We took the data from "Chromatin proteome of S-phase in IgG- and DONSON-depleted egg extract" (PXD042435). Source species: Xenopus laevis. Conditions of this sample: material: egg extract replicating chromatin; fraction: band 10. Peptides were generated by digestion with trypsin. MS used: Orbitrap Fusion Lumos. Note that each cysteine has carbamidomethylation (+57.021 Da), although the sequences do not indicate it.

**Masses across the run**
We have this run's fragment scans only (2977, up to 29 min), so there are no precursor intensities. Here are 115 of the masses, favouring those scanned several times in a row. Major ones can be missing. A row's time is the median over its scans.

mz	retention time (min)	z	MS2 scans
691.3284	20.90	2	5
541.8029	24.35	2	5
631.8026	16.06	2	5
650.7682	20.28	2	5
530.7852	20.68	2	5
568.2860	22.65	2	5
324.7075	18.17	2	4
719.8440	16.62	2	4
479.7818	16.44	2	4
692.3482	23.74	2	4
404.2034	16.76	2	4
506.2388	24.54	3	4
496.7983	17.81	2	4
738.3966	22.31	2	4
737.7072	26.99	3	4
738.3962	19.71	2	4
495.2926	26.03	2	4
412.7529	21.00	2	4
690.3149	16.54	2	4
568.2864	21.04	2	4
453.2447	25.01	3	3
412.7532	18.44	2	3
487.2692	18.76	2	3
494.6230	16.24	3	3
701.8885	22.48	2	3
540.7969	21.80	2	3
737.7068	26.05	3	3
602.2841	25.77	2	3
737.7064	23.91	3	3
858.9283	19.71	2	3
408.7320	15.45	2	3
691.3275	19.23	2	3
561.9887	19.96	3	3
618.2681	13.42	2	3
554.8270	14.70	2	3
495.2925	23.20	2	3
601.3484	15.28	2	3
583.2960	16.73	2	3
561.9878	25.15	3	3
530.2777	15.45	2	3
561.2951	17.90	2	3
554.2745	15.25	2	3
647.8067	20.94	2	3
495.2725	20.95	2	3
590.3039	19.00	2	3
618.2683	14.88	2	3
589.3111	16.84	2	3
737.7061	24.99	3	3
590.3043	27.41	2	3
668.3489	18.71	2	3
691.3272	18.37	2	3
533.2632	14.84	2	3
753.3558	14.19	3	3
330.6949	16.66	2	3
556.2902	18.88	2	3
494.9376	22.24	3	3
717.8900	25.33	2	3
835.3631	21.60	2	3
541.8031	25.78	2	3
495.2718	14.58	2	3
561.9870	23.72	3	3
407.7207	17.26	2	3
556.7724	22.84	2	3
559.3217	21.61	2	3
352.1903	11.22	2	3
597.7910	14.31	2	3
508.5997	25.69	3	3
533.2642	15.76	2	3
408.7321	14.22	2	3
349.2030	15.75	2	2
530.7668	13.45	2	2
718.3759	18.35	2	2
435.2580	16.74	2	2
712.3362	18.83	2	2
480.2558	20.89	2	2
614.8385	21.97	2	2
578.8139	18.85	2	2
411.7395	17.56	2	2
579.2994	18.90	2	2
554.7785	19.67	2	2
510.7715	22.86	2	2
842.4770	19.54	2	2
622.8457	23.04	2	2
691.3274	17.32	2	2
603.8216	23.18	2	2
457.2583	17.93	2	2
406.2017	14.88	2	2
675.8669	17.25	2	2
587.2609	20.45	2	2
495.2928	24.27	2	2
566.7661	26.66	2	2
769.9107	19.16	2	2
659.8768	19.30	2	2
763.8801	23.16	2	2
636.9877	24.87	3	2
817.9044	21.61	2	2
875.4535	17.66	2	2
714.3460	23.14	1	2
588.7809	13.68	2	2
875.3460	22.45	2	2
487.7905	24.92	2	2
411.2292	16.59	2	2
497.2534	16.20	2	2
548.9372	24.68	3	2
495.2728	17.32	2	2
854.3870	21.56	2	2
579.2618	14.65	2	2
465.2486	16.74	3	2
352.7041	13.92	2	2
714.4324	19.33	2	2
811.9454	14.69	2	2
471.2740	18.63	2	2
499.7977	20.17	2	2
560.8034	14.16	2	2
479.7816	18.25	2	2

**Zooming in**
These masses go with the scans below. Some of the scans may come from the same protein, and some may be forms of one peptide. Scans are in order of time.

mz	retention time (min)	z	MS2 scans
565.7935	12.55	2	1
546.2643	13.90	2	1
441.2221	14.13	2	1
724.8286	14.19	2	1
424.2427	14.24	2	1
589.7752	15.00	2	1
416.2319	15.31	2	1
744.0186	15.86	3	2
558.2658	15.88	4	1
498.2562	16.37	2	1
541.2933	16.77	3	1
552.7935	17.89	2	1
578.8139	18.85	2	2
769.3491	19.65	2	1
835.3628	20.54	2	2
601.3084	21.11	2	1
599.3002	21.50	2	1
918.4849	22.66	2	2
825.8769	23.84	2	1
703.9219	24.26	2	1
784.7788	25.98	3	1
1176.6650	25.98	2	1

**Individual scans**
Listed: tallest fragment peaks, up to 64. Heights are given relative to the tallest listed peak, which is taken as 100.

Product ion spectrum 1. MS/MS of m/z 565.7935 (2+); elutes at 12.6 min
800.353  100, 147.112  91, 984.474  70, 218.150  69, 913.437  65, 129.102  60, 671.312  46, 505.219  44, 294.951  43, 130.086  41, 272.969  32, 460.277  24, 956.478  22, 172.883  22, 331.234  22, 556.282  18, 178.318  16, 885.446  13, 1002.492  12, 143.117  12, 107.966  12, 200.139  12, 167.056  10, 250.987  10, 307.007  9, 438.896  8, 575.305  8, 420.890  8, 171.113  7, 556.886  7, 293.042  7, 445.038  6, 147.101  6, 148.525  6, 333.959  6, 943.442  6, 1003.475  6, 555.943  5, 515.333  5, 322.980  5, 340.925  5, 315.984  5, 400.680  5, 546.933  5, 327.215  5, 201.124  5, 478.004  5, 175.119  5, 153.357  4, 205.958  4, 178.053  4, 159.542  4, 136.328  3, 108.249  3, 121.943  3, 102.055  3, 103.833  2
Rank 1: AVRNDDELAK
How sure: high, 99%
Other contenders: none close
Source protein: Histone H2A (h2ac1.S, Q6DKE3)
Labelled peaks: b7 800.353; y1 147.112; b9 984.474; y2 218.150; b8 913.437; y1-H2O 129.102; b6 671.312; y1-NH3 130.086; y4 460.277; a9 956.478; y3 331.234; b5 556.282; a8 885.446; a2 143.117; y2-H2O 200.139; y5 575.305; b2 171.113; y8-NH3 943.442; b7++ 400.680; b3 327.215; y2-NH3 201.124; imm. E 102.055

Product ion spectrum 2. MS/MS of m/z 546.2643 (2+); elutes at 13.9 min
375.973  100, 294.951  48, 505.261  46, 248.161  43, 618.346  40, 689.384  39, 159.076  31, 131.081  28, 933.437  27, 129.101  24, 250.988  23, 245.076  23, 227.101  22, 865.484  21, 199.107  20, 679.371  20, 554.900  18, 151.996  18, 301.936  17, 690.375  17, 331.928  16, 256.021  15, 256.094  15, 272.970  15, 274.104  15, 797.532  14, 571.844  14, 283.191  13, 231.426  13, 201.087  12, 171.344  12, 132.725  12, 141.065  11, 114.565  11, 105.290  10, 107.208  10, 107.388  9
Rank 1: ASDEALAADTK
How sure: high, 99%
Other contenders: none close
Source protein: Clathrin light chain (cltb.S, A0A8J1MQ88)
Labelled peaks: y5 505.261; y2 248.161; y6 618.346; y7 689.384; b2 159.076; a2 131.081; y1-H2O 129.101; b3-H2O 256.094; b3 274.104; b2-H2O 141.065

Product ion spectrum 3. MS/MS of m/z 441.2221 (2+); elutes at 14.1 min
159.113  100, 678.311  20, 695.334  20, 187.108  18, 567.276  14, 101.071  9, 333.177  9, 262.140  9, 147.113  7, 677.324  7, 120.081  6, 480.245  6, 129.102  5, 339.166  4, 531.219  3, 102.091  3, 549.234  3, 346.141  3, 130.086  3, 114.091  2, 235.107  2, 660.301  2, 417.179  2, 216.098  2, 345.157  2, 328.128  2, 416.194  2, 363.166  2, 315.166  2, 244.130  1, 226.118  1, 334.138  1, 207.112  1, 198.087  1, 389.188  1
Rank 1: SVQSFADK
How sure: high, 99%
Other contenders: none close
Source protein: F-actin-capping protein subunit beta (A1DPL0)
Labelled peaks: a2 159.113; y6-NH3 678.311; y6 695.334; b2 187.108; y5 567.276; imm. Q 101.071; y3 333.177; y2 262.140; y1 147.113; y6-H2O 677.324; imm. F 120.081; y4 480.245; y1-H2O 129.102; y6-H2O++ 339.166; y1-NH3 130.086; internal SF 235.107; internal QS 216.098; internal QSF-H2O 345.157; internal QSF 363.166; b3 315.166; y2-H2O 244.130; internal FAD 334.138; internal SF-CO 207.112; internal QS-H2O 198.087; y7-NH3++ 389.188

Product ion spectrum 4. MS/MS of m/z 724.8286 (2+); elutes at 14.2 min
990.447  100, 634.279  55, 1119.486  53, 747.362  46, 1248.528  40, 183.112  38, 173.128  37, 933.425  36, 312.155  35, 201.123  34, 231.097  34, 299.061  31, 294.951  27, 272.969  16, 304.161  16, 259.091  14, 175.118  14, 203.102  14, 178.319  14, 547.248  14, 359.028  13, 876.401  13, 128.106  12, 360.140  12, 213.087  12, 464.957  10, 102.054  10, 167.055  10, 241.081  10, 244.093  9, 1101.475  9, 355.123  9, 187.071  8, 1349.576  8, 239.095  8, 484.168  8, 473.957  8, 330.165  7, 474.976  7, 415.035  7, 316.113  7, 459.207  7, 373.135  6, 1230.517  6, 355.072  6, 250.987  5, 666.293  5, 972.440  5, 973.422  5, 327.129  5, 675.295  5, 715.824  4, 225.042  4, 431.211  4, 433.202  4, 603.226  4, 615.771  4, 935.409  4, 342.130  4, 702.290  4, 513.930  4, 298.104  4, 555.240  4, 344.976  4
Rank 1: VTEEGGELSNEER
How sure: high, 99%
Other contenders: none close
Source protein: 14-3-3 protein zeta (ywhaz, Q91896)
Labelled peaks: y9 990.447; y5 634.279; y10 1119.486; y6 747.362; y11 1248.528; b2-H2O 183.112; a2 173.128; y8 933.425; b3-H2O 312.155; b2 201.123; internal TE 231.097; y2 304.161; internal EE 259.091; y1 175.118; internal TE-CO 203.102; y4 547.248; y7 876.401; internal TEE 360.140; internal TE-H2O 213.087; imm. E 102.054; internal EE-H2O 241.081; internal NE 244.093; y10-H2O 1101.475; internal NEE-H2O 355.123; internal EG 187.071; y12 1349.576; b3 330.165; internal EEG 316.113; b4 459.207; internal NEE 373.135; y11-H2O 1230.517; y12-H2O++ 666.293; y9-H2O 972.440; y9-NH3 973.422; y12++ 675.295; parent-H2O++ 715.824; a4 431.211; y3 433.202; internal TEE-H2O 342.130; b7 702.290; internal EEG-H2O 298.104; b6-H2O 555.240

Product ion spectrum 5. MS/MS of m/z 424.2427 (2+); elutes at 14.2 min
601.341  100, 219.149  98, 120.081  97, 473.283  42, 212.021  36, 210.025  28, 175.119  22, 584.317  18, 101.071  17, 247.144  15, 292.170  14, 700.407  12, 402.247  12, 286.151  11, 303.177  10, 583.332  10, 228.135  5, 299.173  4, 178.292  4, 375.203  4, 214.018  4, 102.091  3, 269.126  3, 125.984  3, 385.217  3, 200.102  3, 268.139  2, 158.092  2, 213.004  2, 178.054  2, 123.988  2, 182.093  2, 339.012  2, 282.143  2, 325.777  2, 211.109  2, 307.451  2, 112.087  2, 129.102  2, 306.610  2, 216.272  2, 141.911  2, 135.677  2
Rank 1: FVQAVQR
How sure: high, 99%
Other contenders: none close
Source protein: Baculoviral IAP repeat-containing protein 5.1-A (birc5.1-a, Q8JGN5)
Labelled peaks: y5 601.341; a2 219.149; imm. F 120.081; y4 473.283; y1 175.119; y5-NH3 584.317; imm. Q 101.071; b2 247.144; y6 700.407; y3 402.247; y2-NH3 286.151; y2 303.177; internal VQ 228.135; internal VQA 299.173; b3 375.203; y3-NH3 385.217; internal QA 200.102; y1-NH3 158.092; imm. R-NH3 112.087

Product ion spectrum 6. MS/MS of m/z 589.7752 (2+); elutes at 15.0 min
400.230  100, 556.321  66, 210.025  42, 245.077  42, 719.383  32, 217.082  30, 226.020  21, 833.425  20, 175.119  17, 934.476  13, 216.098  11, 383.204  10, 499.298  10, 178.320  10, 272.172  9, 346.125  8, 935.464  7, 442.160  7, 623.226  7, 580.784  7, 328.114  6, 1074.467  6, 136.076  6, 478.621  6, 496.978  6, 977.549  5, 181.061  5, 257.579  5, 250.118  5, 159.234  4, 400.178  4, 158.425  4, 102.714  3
Rank 1: DETNYGVPQR
How sure: high, 99%
Other contenders: none close
Source protein: Small ribosomal subunit protein RACK1 (rack1.L, Q8AVP6)
Labelled peaks: y3 400.230; y5 556.321; b2 245.077; y6 719.383; a2 217.082; y7 833.425; y1 175.119; y8 934.476; internal TN 216.098; y3-NH3 383.204; y4 499.298; b3 346.125; b4-H2O 442.160; b5 623.226; b3-H2O 328.114; imm. Y 136.076

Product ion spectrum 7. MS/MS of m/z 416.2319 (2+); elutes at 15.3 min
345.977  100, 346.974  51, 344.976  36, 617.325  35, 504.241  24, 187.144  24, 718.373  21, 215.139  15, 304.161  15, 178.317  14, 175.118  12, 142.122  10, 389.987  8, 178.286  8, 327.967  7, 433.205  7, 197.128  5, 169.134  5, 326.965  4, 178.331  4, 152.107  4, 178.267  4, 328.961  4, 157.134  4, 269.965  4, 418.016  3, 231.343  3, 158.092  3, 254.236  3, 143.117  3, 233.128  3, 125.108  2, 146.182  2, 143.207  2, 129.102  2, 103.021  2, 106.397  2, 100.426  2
Rank 1: LTIAEER
How sure: fairly high, 95%
Other contenders: none close
Source protein: Small ribosomal subunit protein eS4 (rps4, P49401)
Labelled peaks: y5 617.325; y4 504.241; a2 187.144; y6 718.373; b2 215.139; y2 304.161; y1 175.118; y3 433.205; b2-H2O 197.128; y1-NH3 158.092

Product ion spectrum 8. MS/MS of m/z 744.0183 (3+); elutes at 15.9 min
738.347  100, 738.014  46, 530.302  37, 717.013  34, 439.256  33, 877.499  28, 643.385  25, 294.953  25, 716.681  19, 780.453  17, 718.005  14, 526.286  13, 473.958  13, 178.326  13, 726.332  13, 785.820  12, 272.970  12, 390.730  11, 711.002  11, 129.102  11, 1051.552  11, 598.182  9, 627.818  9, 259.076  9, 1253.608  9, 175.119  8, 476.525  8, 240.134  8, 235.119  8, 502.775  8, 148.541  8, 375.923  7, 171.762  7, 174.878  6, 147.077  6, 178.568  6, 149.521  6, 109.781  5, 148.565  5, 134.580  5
Rank 1: QM[Oxidation]EKDETVSDSSPHIANIGR
How sure: fairly high, 90%
Other contenders: none close
Source protein: F-actin-capping protein subunit beta (A1DPL0)
Labelled peaks: parent-NH3+++ 738.347; parent-H2O+++ 738.014; y5 530.302; y8++ 439.256; y8 877.499; y6 643.385; y7 780.453; y10++ 526.286; b14-NH3++ 785.820; y7++ 390.730; y10 1051.552; b2-NH3 259.076; y12 1253.608; y1 175.119; internal PH 235.119

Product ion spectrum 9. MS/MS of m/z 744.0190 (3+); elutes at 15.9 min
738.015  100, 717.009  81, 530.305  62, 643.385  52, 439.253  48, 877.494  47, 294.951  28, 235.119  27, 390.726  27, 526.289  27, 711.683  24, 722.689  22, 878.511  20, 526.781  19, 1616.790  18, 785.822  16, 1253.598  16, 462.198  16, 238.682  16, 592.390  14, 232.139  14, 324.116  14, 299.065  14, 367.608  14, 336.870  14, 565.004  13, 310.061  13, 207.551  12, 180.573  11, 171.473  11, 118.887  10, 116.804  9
The same precursor as scan 8 and at about the same time. The peaks in common include that scan's y5, y6, y7++, y8, y8++ and y10++.
Rank 1: QM[Oxidation]EKDETVSDSSPHIANIGR
How sure: fairly high, 90%
Other contenders: none close
Source protein: F-actin-capping protein subunit beta (A1DPL0)
Labelled peaks: parent-H2O+++ 738.015; y5 530.305; y6 643.385; y8++ 439.253; y8 877.494; internal PH 235.119; y7++ 390.726; y10++ 526.289; b14-NH3++ 785.822; y2 232.139

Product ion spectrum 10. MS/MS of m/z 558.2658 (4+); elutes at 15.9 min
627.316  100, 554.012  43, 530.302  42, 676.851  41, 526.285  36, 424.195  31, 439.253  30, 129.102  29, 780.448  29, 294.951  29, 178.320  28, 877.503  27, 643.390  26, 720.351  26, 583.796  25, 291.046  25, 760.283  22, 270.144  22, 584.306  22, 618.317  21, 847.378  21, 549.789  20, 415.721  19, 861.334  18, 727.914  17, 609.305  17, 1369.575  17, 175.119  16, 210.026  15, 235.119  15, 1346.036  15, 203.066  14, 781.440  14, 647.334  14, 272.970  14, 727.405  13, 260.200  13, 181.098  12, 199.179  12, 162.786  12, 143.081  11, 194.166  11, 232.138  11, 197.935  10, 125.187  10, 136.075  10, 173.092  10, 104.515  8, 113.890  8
Same neutral mass as scan 8, at another charge and at about the same time. Recurring here: scan 8's y1, y5, y6, y7, y8, y8++ and y10++.
Rank 1: QM[Oxidation]EKDETVSDSSPHIANIGR
How sure: high, 99%
Other contenders: none close
Source protein: F-actin-capping protein subunit beta (A1DPL0)
Labelled peaks: y12++ 627.316; parent-NH3++++ 554.012; y5 530.302; y13++ 676.851; y10++ 526.285; y8++ 439.253; y7 780.448; y8 877.503; y6 643.390; y11++ 583.796; b6-NH3 760.283; y12-H2O++ 618.317; b7-NH3 861.334; y17+++ 609.305; y1 175.119; internal PH 235.119; internal SD 203.066; y2 232.138

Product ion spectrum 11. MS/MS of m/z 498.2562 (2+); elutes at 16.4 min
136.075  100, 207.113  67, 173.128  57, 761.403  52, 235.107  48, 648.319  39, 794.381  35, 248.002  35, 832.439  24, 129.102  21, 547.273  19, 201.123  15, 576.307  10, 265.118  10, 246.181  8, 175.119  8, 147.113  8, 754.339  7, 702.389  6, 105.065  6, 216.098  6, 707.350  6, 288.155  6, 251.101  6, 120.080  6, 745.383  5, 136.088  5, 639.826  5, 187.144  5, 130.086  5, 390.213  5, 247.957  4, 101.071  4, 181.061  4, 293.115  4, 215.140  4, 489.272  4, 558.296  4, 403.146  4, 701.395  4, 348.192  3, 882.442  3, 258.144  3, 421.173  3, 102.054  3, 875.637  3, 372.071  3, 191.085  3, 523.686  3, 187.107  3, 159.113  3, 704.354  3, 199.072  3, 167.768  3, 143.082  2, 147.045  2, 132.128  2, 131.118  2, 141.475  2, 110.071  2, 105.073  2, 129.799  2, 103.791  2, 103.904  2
Rank 1: YALTGDEVK
How sure: high, 99%
Other contenders: none close
Source protein: Small ribosomal subunit protein eS4 (rps4, P49401)
Labelled peaks: imm. Y 136.075; a2 207.113; y7 761.403; b2 235.107; y6 648.319; y8 832.439; y1-H2O 129.102; y5 547.273; y2 246.181; y1 147.113; internal LT-CO 187.144; y1-NH3 130.086; internal LT 215.140; internal TGDE 403.146; b3 348.192; imm. E 102.054

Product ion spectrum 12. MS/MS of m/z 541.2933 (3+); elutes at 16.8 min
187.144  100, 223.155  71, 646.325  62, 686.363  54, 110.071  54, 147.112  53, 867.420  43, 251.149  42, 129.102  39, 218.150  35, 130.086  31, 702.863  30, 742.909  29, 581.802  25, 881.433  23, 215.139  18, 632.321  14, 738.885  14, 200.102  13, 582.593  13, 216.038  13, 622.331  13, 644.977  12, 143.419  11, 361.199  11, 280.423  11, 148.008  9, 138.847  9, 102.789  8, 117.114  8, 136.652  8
Against scan 1, this peptide measures about 491.29 Da heavier. The peaks in common include that scan's y1 and y2. Moved by the same mass, divided by the ion's charge: scan 1's b7++ to 646.325 (b11++ here).
Rank 1: HIQLAVRNDDELAK
How sure: high, 99%
Other contenders: none close
Source protein: Histone H2A (h2ac1.S, Q6DKE3)
Labelled peaks: a2 223.155; b11++ 646.325; y12++ 686.363; imm. H 110.071; y1 147.112; b2 251.149; y1-H2O 129.102; y2 218.150; y1-NH3 130.086; b12++ 702.863; y13++ 742.909; b10++ 581.802; y11++ 622.331; b3-H2O 361.199

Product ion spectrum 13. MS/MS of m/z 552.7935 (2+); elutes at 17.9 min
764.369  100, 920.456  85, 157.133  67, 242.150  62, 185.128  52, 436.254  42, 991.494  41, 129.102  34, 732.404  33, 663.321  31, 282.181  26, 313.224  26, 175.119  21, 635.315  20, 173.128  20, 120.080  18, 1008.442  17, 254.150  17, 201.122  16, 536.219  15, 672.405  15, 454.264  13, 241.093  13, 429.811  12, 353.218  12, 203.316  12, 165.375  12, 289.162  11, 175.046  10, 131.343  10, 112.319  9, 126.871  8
Rank 1: IAGVTSTWNR
How sure: high, 99%
Other contenders: none close
Source protein: Uroplakin-1b (upk1b.S, A0A8J1MBK1)
Labelled peaks: y6 764.369; y8 920.456; a2 157.133; b3 242.150; b2 185.128; y9 991.494; y5 663.321; y1 175.119; internal VT-CO 173.128; internal VT 201.122; y2 289.162

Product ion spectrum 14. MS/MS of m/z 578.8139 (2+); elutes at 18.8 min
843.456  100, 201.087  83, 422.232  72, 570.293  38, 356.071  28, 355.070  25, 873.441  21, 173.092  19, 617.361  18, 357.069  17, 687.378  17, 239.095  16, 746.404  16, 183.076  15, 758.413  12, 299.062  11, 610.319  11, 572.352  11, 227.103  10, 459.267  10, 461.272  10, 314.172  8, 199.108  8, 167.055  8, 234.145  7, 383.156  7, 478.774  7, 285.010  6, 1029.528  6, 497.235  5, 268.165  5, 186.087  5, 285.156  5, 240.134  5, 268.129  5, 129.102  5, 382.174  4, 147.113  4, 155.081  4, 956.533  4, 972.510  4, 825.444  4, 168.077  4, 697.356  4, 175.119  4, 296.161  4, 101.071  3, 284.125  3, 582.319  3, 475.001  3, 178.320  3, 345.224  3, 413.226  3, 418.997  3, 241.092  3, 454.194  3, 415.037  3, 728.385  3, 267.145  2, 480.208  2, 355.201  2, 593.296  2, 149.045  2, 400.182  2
Rank 1: EALPEGVNISK
How sure: high, 99%
Other contenders: none close
Source protein: DNA polymerase epsilon subunit 3 (pole3.L, Q6WSQ3)
Labelled peaks: y8 843.456; b2 201.087; y8++ 422.232; a2 173.092; y6 617.361; y7 746.404; b2-H2O 183.076; internal PEGVNI 610.319; internal PE 227.103; y4 461.272; b3 314.172; internal PE-CO 199.108; y2 234.145; y9++ 478.774; internal PEGVN 497.235; y1-H2O 129.102; y1 147.113; y9 956.533; y8-H2O 825.444; b3-H2O 296.161; internal PEG 284.125; y8-H2O++ 413.226
Probably mixed in: QGVDADINGLR (2+), giving y1 175.119; b2 186.087; b3 285.156; y3 345.224; b4 400.182; y4 459.267; y5 572.352; y6 687.378; y7 758.413; y8 873.441; y9 972.510; y10 1029.528

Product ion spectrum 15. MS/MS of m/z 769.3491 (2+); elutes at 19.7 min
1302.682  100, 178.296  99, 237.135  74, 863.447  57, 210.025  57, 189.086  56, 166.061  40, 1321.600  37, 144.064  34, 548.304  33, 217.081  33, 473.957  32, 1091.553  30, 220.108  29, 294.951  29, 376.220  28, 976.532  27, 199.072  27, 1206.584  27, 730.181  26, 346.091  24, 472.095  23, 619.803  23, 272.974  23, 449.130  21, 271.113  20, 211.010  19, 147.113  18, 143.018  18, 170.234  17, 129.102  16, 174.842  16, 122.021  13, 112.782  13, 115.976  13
Rank 1: DTDDDLSDLTATQK
How sure: high, 99%
Other contenders: none close
Source protein: Membrane-associated progesterone receptor component 1 (pgrmc1.L, Q6GQL5)
Labelled peaks: y8 863.447; a2 189.086; y12 1321.600; y5 548.304; b2 217.081; y10 1091.553; y3 376.220; y9 976.532; b2-H2O 199.072; y11 1206.584; internal DDD 346.091; y1 147.113; y1-H2O 129.102

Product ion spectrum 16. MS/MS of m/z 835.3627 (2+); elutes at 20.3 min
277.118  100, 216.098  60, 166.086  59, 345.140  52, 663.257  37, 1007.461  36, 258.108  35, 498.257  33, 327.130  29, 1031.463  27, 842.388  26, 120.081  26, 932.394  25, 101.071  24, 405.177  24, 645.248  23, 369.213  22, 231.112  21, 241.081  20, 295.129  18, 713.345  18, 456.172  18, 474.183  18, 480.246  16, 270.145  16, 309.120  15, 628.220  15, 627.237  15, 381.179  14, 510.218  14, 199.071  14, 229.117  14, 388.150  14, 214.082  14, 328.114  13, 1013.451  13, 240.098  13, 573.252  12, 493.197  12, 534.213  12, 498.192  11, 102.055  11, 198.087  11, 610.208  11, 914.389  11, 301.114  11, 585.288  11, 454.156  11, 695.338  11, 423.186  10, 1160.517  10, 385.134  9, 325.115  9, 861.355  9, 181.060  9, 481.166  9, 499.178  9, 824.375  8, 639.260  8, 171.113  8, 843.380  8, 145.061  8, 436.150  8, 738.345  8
Rank 1: GSSSSQEPTAVESQEF
How sure: high, 99%
Other contenders: none close
Source protein: Histone H2A (h2ac1.S, Q6DKE3)
Labelled peaks: y2-H2O 277.118; internal SQ 216.098; y1 166.086; internal SQE 345.140; b7 663.257; y9 1007.461; internal QE 258.108; internal PTAVE 498.257; internal SQE-H2O 327.130; b11 1031.463; imm. F 120.081; b10 932.394; imm. Q 101.071; y3-H2O 405.177; b7-H2O 645.248; internal PTAV 369.213; y2 295.129; internal ESQE 474.183; internal PTA 270.145; y4 510.218; internal VE 229.117; b5-H2O 388.150; b3-H2O 214.082; b11-H2O 1013.451; internal QE-H2O 240.098; y4-NH3 493.197; b6 534.213; imm. E 102.055; internal SQ-H2O 198.087; b10-H2O 914.389; b4-H2O 301.114; internal PTAVES 585.288; y3 423.186; b9 861.355; y5 639.260; internal AV 171.113; b2 145.061

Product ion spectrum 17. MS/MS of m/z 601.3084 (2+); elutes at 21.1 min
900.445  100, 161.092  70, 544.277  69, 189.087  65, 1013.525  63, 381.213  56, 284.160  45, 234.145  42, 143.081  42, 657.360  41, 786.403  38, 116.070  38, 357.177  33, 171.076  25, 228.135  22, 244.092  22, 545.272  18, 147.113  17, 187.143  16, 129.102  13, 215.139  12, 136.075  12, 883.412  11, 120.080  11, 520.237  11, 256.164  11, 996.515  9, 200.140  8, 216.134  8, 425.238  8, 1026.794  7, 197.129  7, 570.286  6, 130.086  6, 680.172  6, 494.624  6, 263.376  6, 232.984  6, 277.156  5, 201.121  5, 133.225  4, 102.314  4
Rank 1: STLNEIYFSK
How sure: high, 99%
Other contenders: none close
Source protein: a variant or close relative of F-actin-capping protein subunit beta (A1DPL0)
Labelled peaks: y7 900.445; a2 161.092; y4 544.277; b2 189.087; y8 1013.525; y3 381.213; b3-H2O 284.160; y2 234.145; y5 657.360; y6 786.403; internal LNE 357.177; b2-H2O 171.076; internal LN 228.135; internal NE 244.092; y1 147.113; internal TL-CO 187.143; y1-H2O 129.102; internal TL 215.139; imm. Y 136.075; y7-NH3 883.412; imm. F 120.080; internal NEIY 520.237; internal LN-CO 200.140; y2-H2O 216.134; internal TL-H2O 197.129; y1-NH3 130.086; internal IY 277.156

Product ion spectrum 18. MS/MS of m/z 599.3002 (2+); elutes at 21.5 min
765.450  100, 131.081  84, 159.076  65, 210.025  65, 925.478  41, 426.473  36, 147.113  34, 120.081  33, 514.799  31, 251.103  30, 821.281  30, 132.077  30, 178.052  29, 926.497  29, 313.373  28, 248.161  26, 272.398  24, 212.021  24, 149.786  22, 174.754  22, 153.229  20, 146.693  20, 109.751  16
Rank 1: SANCGFLSLTK
How sure: high, 99%
Other contenders: none close
Source protein: Baculoviral IAP repeat-containing protein 5.1-A (birc5.1-a, Q8JGN5)
Labelled peaks: y7 765.450; a2 131.081; b2 159.076; y8 925.478; y1 147.113; imm. F 120.081; y2 248.161

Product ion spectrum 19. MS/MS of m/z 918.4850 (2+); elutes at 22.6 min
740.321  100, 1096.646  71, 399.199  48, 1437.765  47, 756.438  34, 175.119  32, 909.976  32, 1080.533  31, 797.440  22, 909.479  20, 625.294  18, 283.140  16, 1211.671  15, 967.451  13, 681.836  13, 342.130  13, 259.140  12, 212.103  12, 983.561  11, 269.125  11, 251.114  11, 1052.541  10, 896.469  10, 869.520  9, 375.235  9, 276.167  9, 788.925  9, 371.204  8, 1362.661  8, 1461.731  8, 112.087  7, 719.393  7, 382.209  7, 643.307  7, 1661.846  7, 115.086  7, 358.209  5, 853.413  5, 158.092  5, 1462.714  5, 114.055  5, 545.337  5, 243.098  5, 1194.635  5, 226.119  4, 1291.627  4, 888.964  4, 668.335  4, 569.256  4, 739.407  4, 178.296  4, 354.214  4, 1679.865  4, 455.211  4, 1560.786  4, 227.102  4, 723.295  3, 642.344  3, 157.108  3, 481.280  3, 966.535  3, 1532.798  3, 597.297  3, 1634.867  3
Rank 1: [Acetyl]-AERPEDLNLPNAVVTR
How sure: high, 99%
Other contenders: none close
Source protein: DNA polymerase epsilon subunit 3 (pole3.L, Q6WSQ3)
Labelled peaks: b6 740.321; y10 1096.646; b3 399.199; y13 1437.765; y7 756.438; y1 175.119; parent-NH3++ 909.976; b9 1080.533; y14++ 797.440; parent-H2O++ 909.479; b5 625.294; internal PNA 283.140; y11 1211.671; b8 967.451; b12++ 681.836; internal PED 342.130; y2-NH3 259.140; internal PN 212.103; y9 983.561; a9 1052.541; y8 869.520; y3 375.235; y2 276.167; y14-NH3++ 788.925; a3 371.204; b12 1362.661; b13 1461.731; imm. R-NH3 112.087; y13++ 719.393; internal PNAV 382.209; b15 1661.846; y3-NH3 358.209; b7 853.413; y1-NH3 158.092; b1 114.055; y5 545.337; b2 243.098; b11 1291.627; internal PEDLN 569.256; y7-NH3 739.407; internal PEDL 455.211; internal PE 227.102; b6-NH3 723.295; y1-H2O 157.108; internal PNAVV 481.280; y9-NH3 966.535; a5 597.297

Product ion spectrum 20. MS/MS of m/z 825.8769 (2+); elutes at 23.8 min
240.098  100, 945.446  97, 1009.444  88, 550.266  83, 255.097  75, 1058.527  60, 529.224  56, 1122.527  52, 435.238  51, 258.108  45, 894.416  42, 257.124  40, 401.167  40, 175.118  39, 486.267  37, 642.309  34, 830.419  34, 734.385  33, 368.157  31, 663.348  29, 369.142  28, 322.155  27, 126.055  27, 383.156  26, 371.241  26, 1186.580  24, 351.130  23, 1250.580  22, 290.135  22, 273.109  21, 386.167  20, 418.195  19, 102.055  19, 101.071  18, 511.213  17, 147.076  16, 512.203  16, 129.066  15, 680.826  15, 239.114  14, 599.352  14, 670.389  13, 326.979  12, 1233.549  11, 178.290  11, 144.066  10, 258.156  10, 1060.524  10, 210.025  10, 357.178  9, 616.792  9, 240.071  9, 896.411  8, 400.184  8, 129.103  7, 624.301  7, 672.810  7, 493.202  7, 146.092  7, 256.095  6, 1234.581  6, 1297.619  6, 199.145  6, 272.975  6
Rank 1: [Acetyl]-TEQQLDCALDLM[Oxidation]R
How sure: high, 99%
Other contenders: none close
Source protein: F-actin-capping protein subunit beta (A1DPL0)
Labelled peaks: internal EQ-H2O 240.098; y8-CH4SO 945.446; y8 1009.444; y4 550.266; b2-H2O 255.097; y9-CH4SO 1058.527; b4 529.224; y9 1122.527; y3 435.238; internal EQ 258.108; y7 894.416; internal QQ 257.124; b3 401.167; y1 175.118; y4-CH4SO 486.267; b5 642.309; y7-CH4SO 830.419; y6 734.385; internal EQQ-H2O 368.157; y5 663.348; y2 322.155; b3-H2O 383.156; y3-CH4SO 371.241; y10 1250.580; b2 273.109; internal EQQ 386.167; imm. E 102.055; imm. Q 101.071; b4-H2O 511.213; b4-NH3 512.203; y11-H2O++ 680.826; y5-CH4SO 599.352; y6-CH4SO 670.389; y10-NH3 1233.549; b1 144.066; y2-CH4SO 258.156; internal QLD 357.178; y10-H2O++ 616.792; b5-H2O 624.301

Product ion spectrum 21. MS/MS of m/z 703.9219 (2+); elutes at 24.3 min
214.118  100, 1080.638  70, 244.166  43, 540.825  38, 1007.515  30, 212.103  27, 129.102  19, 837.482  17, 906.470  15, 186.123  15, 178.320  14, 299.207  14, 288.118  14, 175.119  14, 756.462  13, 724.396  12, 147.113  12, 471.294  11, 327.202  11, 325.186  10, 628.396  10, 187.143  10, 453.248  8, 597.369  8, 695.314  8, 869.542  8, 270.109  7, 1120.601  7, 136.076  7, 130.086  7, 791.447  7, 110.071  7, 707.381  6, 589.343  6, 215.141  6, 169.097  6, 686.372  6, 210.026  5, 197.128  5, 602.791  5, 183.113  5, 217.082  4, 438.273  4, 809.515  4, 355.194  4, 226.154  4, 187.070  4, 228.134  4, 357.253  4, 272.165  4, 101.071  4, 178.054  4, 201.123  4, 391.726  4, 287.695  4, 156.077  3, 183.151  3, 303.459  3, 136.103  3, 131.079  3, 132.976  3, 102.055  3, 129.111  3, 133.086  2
Rank 1: GGVLPNIQSALLPK
How sure: high, 99%
Other contenders: none close
Source protein: Histone H2A (h2ac1.S, Q6DKE3)
Labelled peaks: b3 214.118; y10 1080.638; y2 244.166; y10++ 540.825; internal PN 212.103; y1-H2O 129.102; a3 186.123; a4 299.207; y7 756.462; y1 147.113; b4 327.202; internal LPN 325.186; y6 628.396; internal PNIQ 453.248; y11++ 597.369; y8 869.542; y1-NH3 130.086; internal LPNI 438.273; y2-H2O 226.154; internal NI 228.134; y3 357.253; imm. Q 101.071

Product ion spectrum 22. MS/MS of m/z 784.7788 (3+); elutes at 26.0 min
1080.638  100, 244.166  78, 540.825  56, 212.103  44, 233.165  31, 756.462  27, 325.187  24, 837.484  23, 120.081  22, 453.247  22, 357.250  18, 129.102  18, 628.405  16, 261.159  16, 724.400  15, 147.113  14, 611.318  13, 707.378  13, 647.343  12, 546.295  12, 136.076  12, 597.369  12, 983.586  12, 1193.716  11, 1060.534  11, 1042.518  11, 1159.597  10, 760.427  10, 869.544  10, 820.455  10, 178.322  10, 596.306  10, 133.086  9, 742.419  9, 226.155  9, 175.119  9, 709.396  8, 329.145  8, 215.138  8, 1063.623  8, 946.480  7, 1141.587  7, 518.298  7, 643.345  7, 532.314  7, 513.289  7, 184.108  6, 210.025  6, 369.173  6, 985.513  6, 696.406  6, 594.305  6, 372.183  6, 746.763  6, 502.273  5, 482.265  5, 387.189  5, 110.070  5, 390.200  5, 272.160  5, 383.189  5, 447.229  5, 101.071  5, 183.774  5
Relative to scan 21, the neutral mass is about 945.49 Da heavier. Recurring here: that scan's y2, y3, y6, y7, y8, y10, y10++ and y11++. Moved by the same mass: scan 21's b3 to 1159.597 (b12 here).
Rank 1: LFEGVTIADGGVLPNIQSALLPK
How sure: high, 99%
Other contenders: none close
Source protein: Histone H2A (h2ac1.S, Q6DKE3)
Labelled peaks: y10 1080.638; y2 244.166; y10++ 540.825; internal PN 212.103; a2 233.165; y7 756.462; internal LPN 325.187; imm. F 120.081; internal PNIQ 453.247; y3 357.250; y1-H2O 129.102; y6 628.405; b2 261.159; y1 147.113; internal PNIQSA 611.318; b6 647.343; b5 546.295; y11++ 597.369; y9 983.586; y11 1193.716; b11 1060.534; b11-H2O 1042.518; b12 1159.597; b7 760.427; y8 869.544; b7-H2O 742.419; y2-H2O 226.155; internal DGGV 329.145; internal TI 215.138; y10-NH3 1063.623; b9 946.480; b12-H2O 1141.587; a5 518.298; y10-NH3++ 532.314; internal PN-CO 184.108; b10-H2O 985.513; internal EGVT 387.189; b3 390.200; internal SAL 272.160; b4 447.229; imm. Q 101.071

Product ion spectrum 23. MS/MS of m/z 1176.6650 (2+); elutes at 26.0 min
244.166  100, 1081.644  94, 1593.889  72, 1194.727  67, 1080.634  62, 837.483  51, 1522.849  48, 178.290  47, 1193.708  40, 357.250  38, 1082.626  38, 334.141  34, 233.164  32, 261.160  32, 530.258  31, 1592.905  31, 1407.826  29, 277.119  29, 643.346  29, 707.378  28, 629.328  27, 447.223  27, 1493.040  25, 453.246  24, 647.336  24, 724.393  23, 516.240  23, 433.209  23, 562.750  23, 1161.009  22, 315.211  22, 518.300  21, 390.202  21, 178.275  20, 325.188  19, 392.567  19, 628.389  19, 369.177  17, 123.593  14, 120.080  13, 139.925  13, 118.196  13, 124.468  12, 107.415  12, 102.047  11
The same neutral mass as scan 22, at another charge and at about the same time. The peaks in common include scan 22's b2, b3, b4, b6, y2, y3, y10 and y11.
Rank 1: LFEGVTIADGGVLPNIQSALLPK
How sure: fairly high, 90%
Other contenders: none close
Source protein: Histone H2A (h2ac1.S, Q6DKE3)
Labelled peaks: y2 244.166; y10 1080.634; y11 1193.708; y3 357.250; internal FEG 334.141; a2 233.164; b2 261.160; y16 1592.905; b6-H2O 629.328; b4 447.223; internal PNIQ 453.246; b6 647.336; internal FEGV 433.209; b3 390.202; internal LPN 325.188; imm. F 120.080

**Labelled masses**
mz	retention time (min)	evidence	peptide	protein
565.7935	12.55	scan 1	AVRNDDELAK	h2ac1.S
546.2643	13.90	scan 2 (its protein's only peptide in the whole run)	ASDEALAADTK	cltb.S (rests on one peptide)
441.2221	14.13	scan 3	SVQSFADK	F-actin-capping protein subunit beta (A1DPL0)
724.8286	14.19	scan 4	VTEEGGELSNEER	ywhaz
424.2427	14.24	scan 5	FVQAVQR	birc5.1-a
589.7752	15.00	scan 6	DETNYGVPQR	rack1.L
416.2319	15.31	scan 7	LTIAEER	rps4
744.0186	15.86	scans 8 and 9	QM[Oxidation]EKDETVSDSSPHIANIGR	F-actin-capping protein subunit beta (A1DPL0)
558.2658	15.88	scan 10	QM[Oxidation]EKDETVSDSSPHIANIGR	F-actin-capping protein subunit beta (A1DPL0)
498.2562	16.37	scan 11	YALTGDEVK	rps4
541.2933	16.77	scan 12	HIQLAVRNDDELAK	h2ac1.S
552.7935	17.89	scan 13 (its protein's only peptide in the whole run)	IAGVTSTWNR	upk1b.S (rests on one peptide)
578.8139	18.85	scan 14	EALPEGVNISK	pole3.L
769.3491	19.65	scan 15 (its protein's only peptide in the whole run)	DTDDDLSDLTATQK	pgrmc1.L (rests on one peptide)
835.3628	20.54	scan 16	GSSSSQEPTAVESQEF	h2ac1.S
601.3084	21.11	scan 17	STLNEIYFSK	a variant or close relative of F-actin-capping protein subunit beta (A1DPL0)
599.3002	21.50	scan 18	SANCGFLSLTK	birc5.1-a
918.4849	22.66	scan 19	[Acetyl]-AERPEDLNLPNAVVTR	pole3.L
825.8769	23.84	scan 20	[Acetyl]-TEQQLDCALDLM[Oxidation]R	F-actin-capping protein subunit beta (A1DPL0)
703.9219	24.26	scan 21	GGVLPNIQSALLPK	h2ac1.S
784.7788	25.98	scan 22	LFEGVTIADGGVLPNIQSALLPK	h2ac1.S
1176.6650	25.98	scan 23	LFEGVTIADGGVLPNIQSALLPK	h2ac1.S

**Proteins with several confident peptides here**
- Scans 1, 12, 16, 21, 22 and 23: 5 peptides of Histone H2A (h2ac1.S, Q6DKE3). These scans cover residues 83-119 and 124-139 of its 139 residues.
- Scans 3, 8, 9, 10, 17 and 20: 4 peptides of F-actin-capping protein subunit beta (A1DPL0) or of its close relatives.
- Scans 5 and 18: 2 peptides of Baculoviral IAP repeat-containing protein 5.1-A (birc5.1-a, Q8JGN5). These scans cover residues 8-14 and 90-100 of its 160 residues.
- Scans 7 and 11: 2 peptides of Small ribosomal subunit protein eS4 (rps4, P49401). These scans cover residues 54-62 and 246-252 of its 263 residues.
- Scans 14 and 19: 2 peptides of DNA polymerase epsilon subunit 3 (pole3.L, Q6WSQ3). These scans cover residues 2-17 and 21-31 of its 147 residues.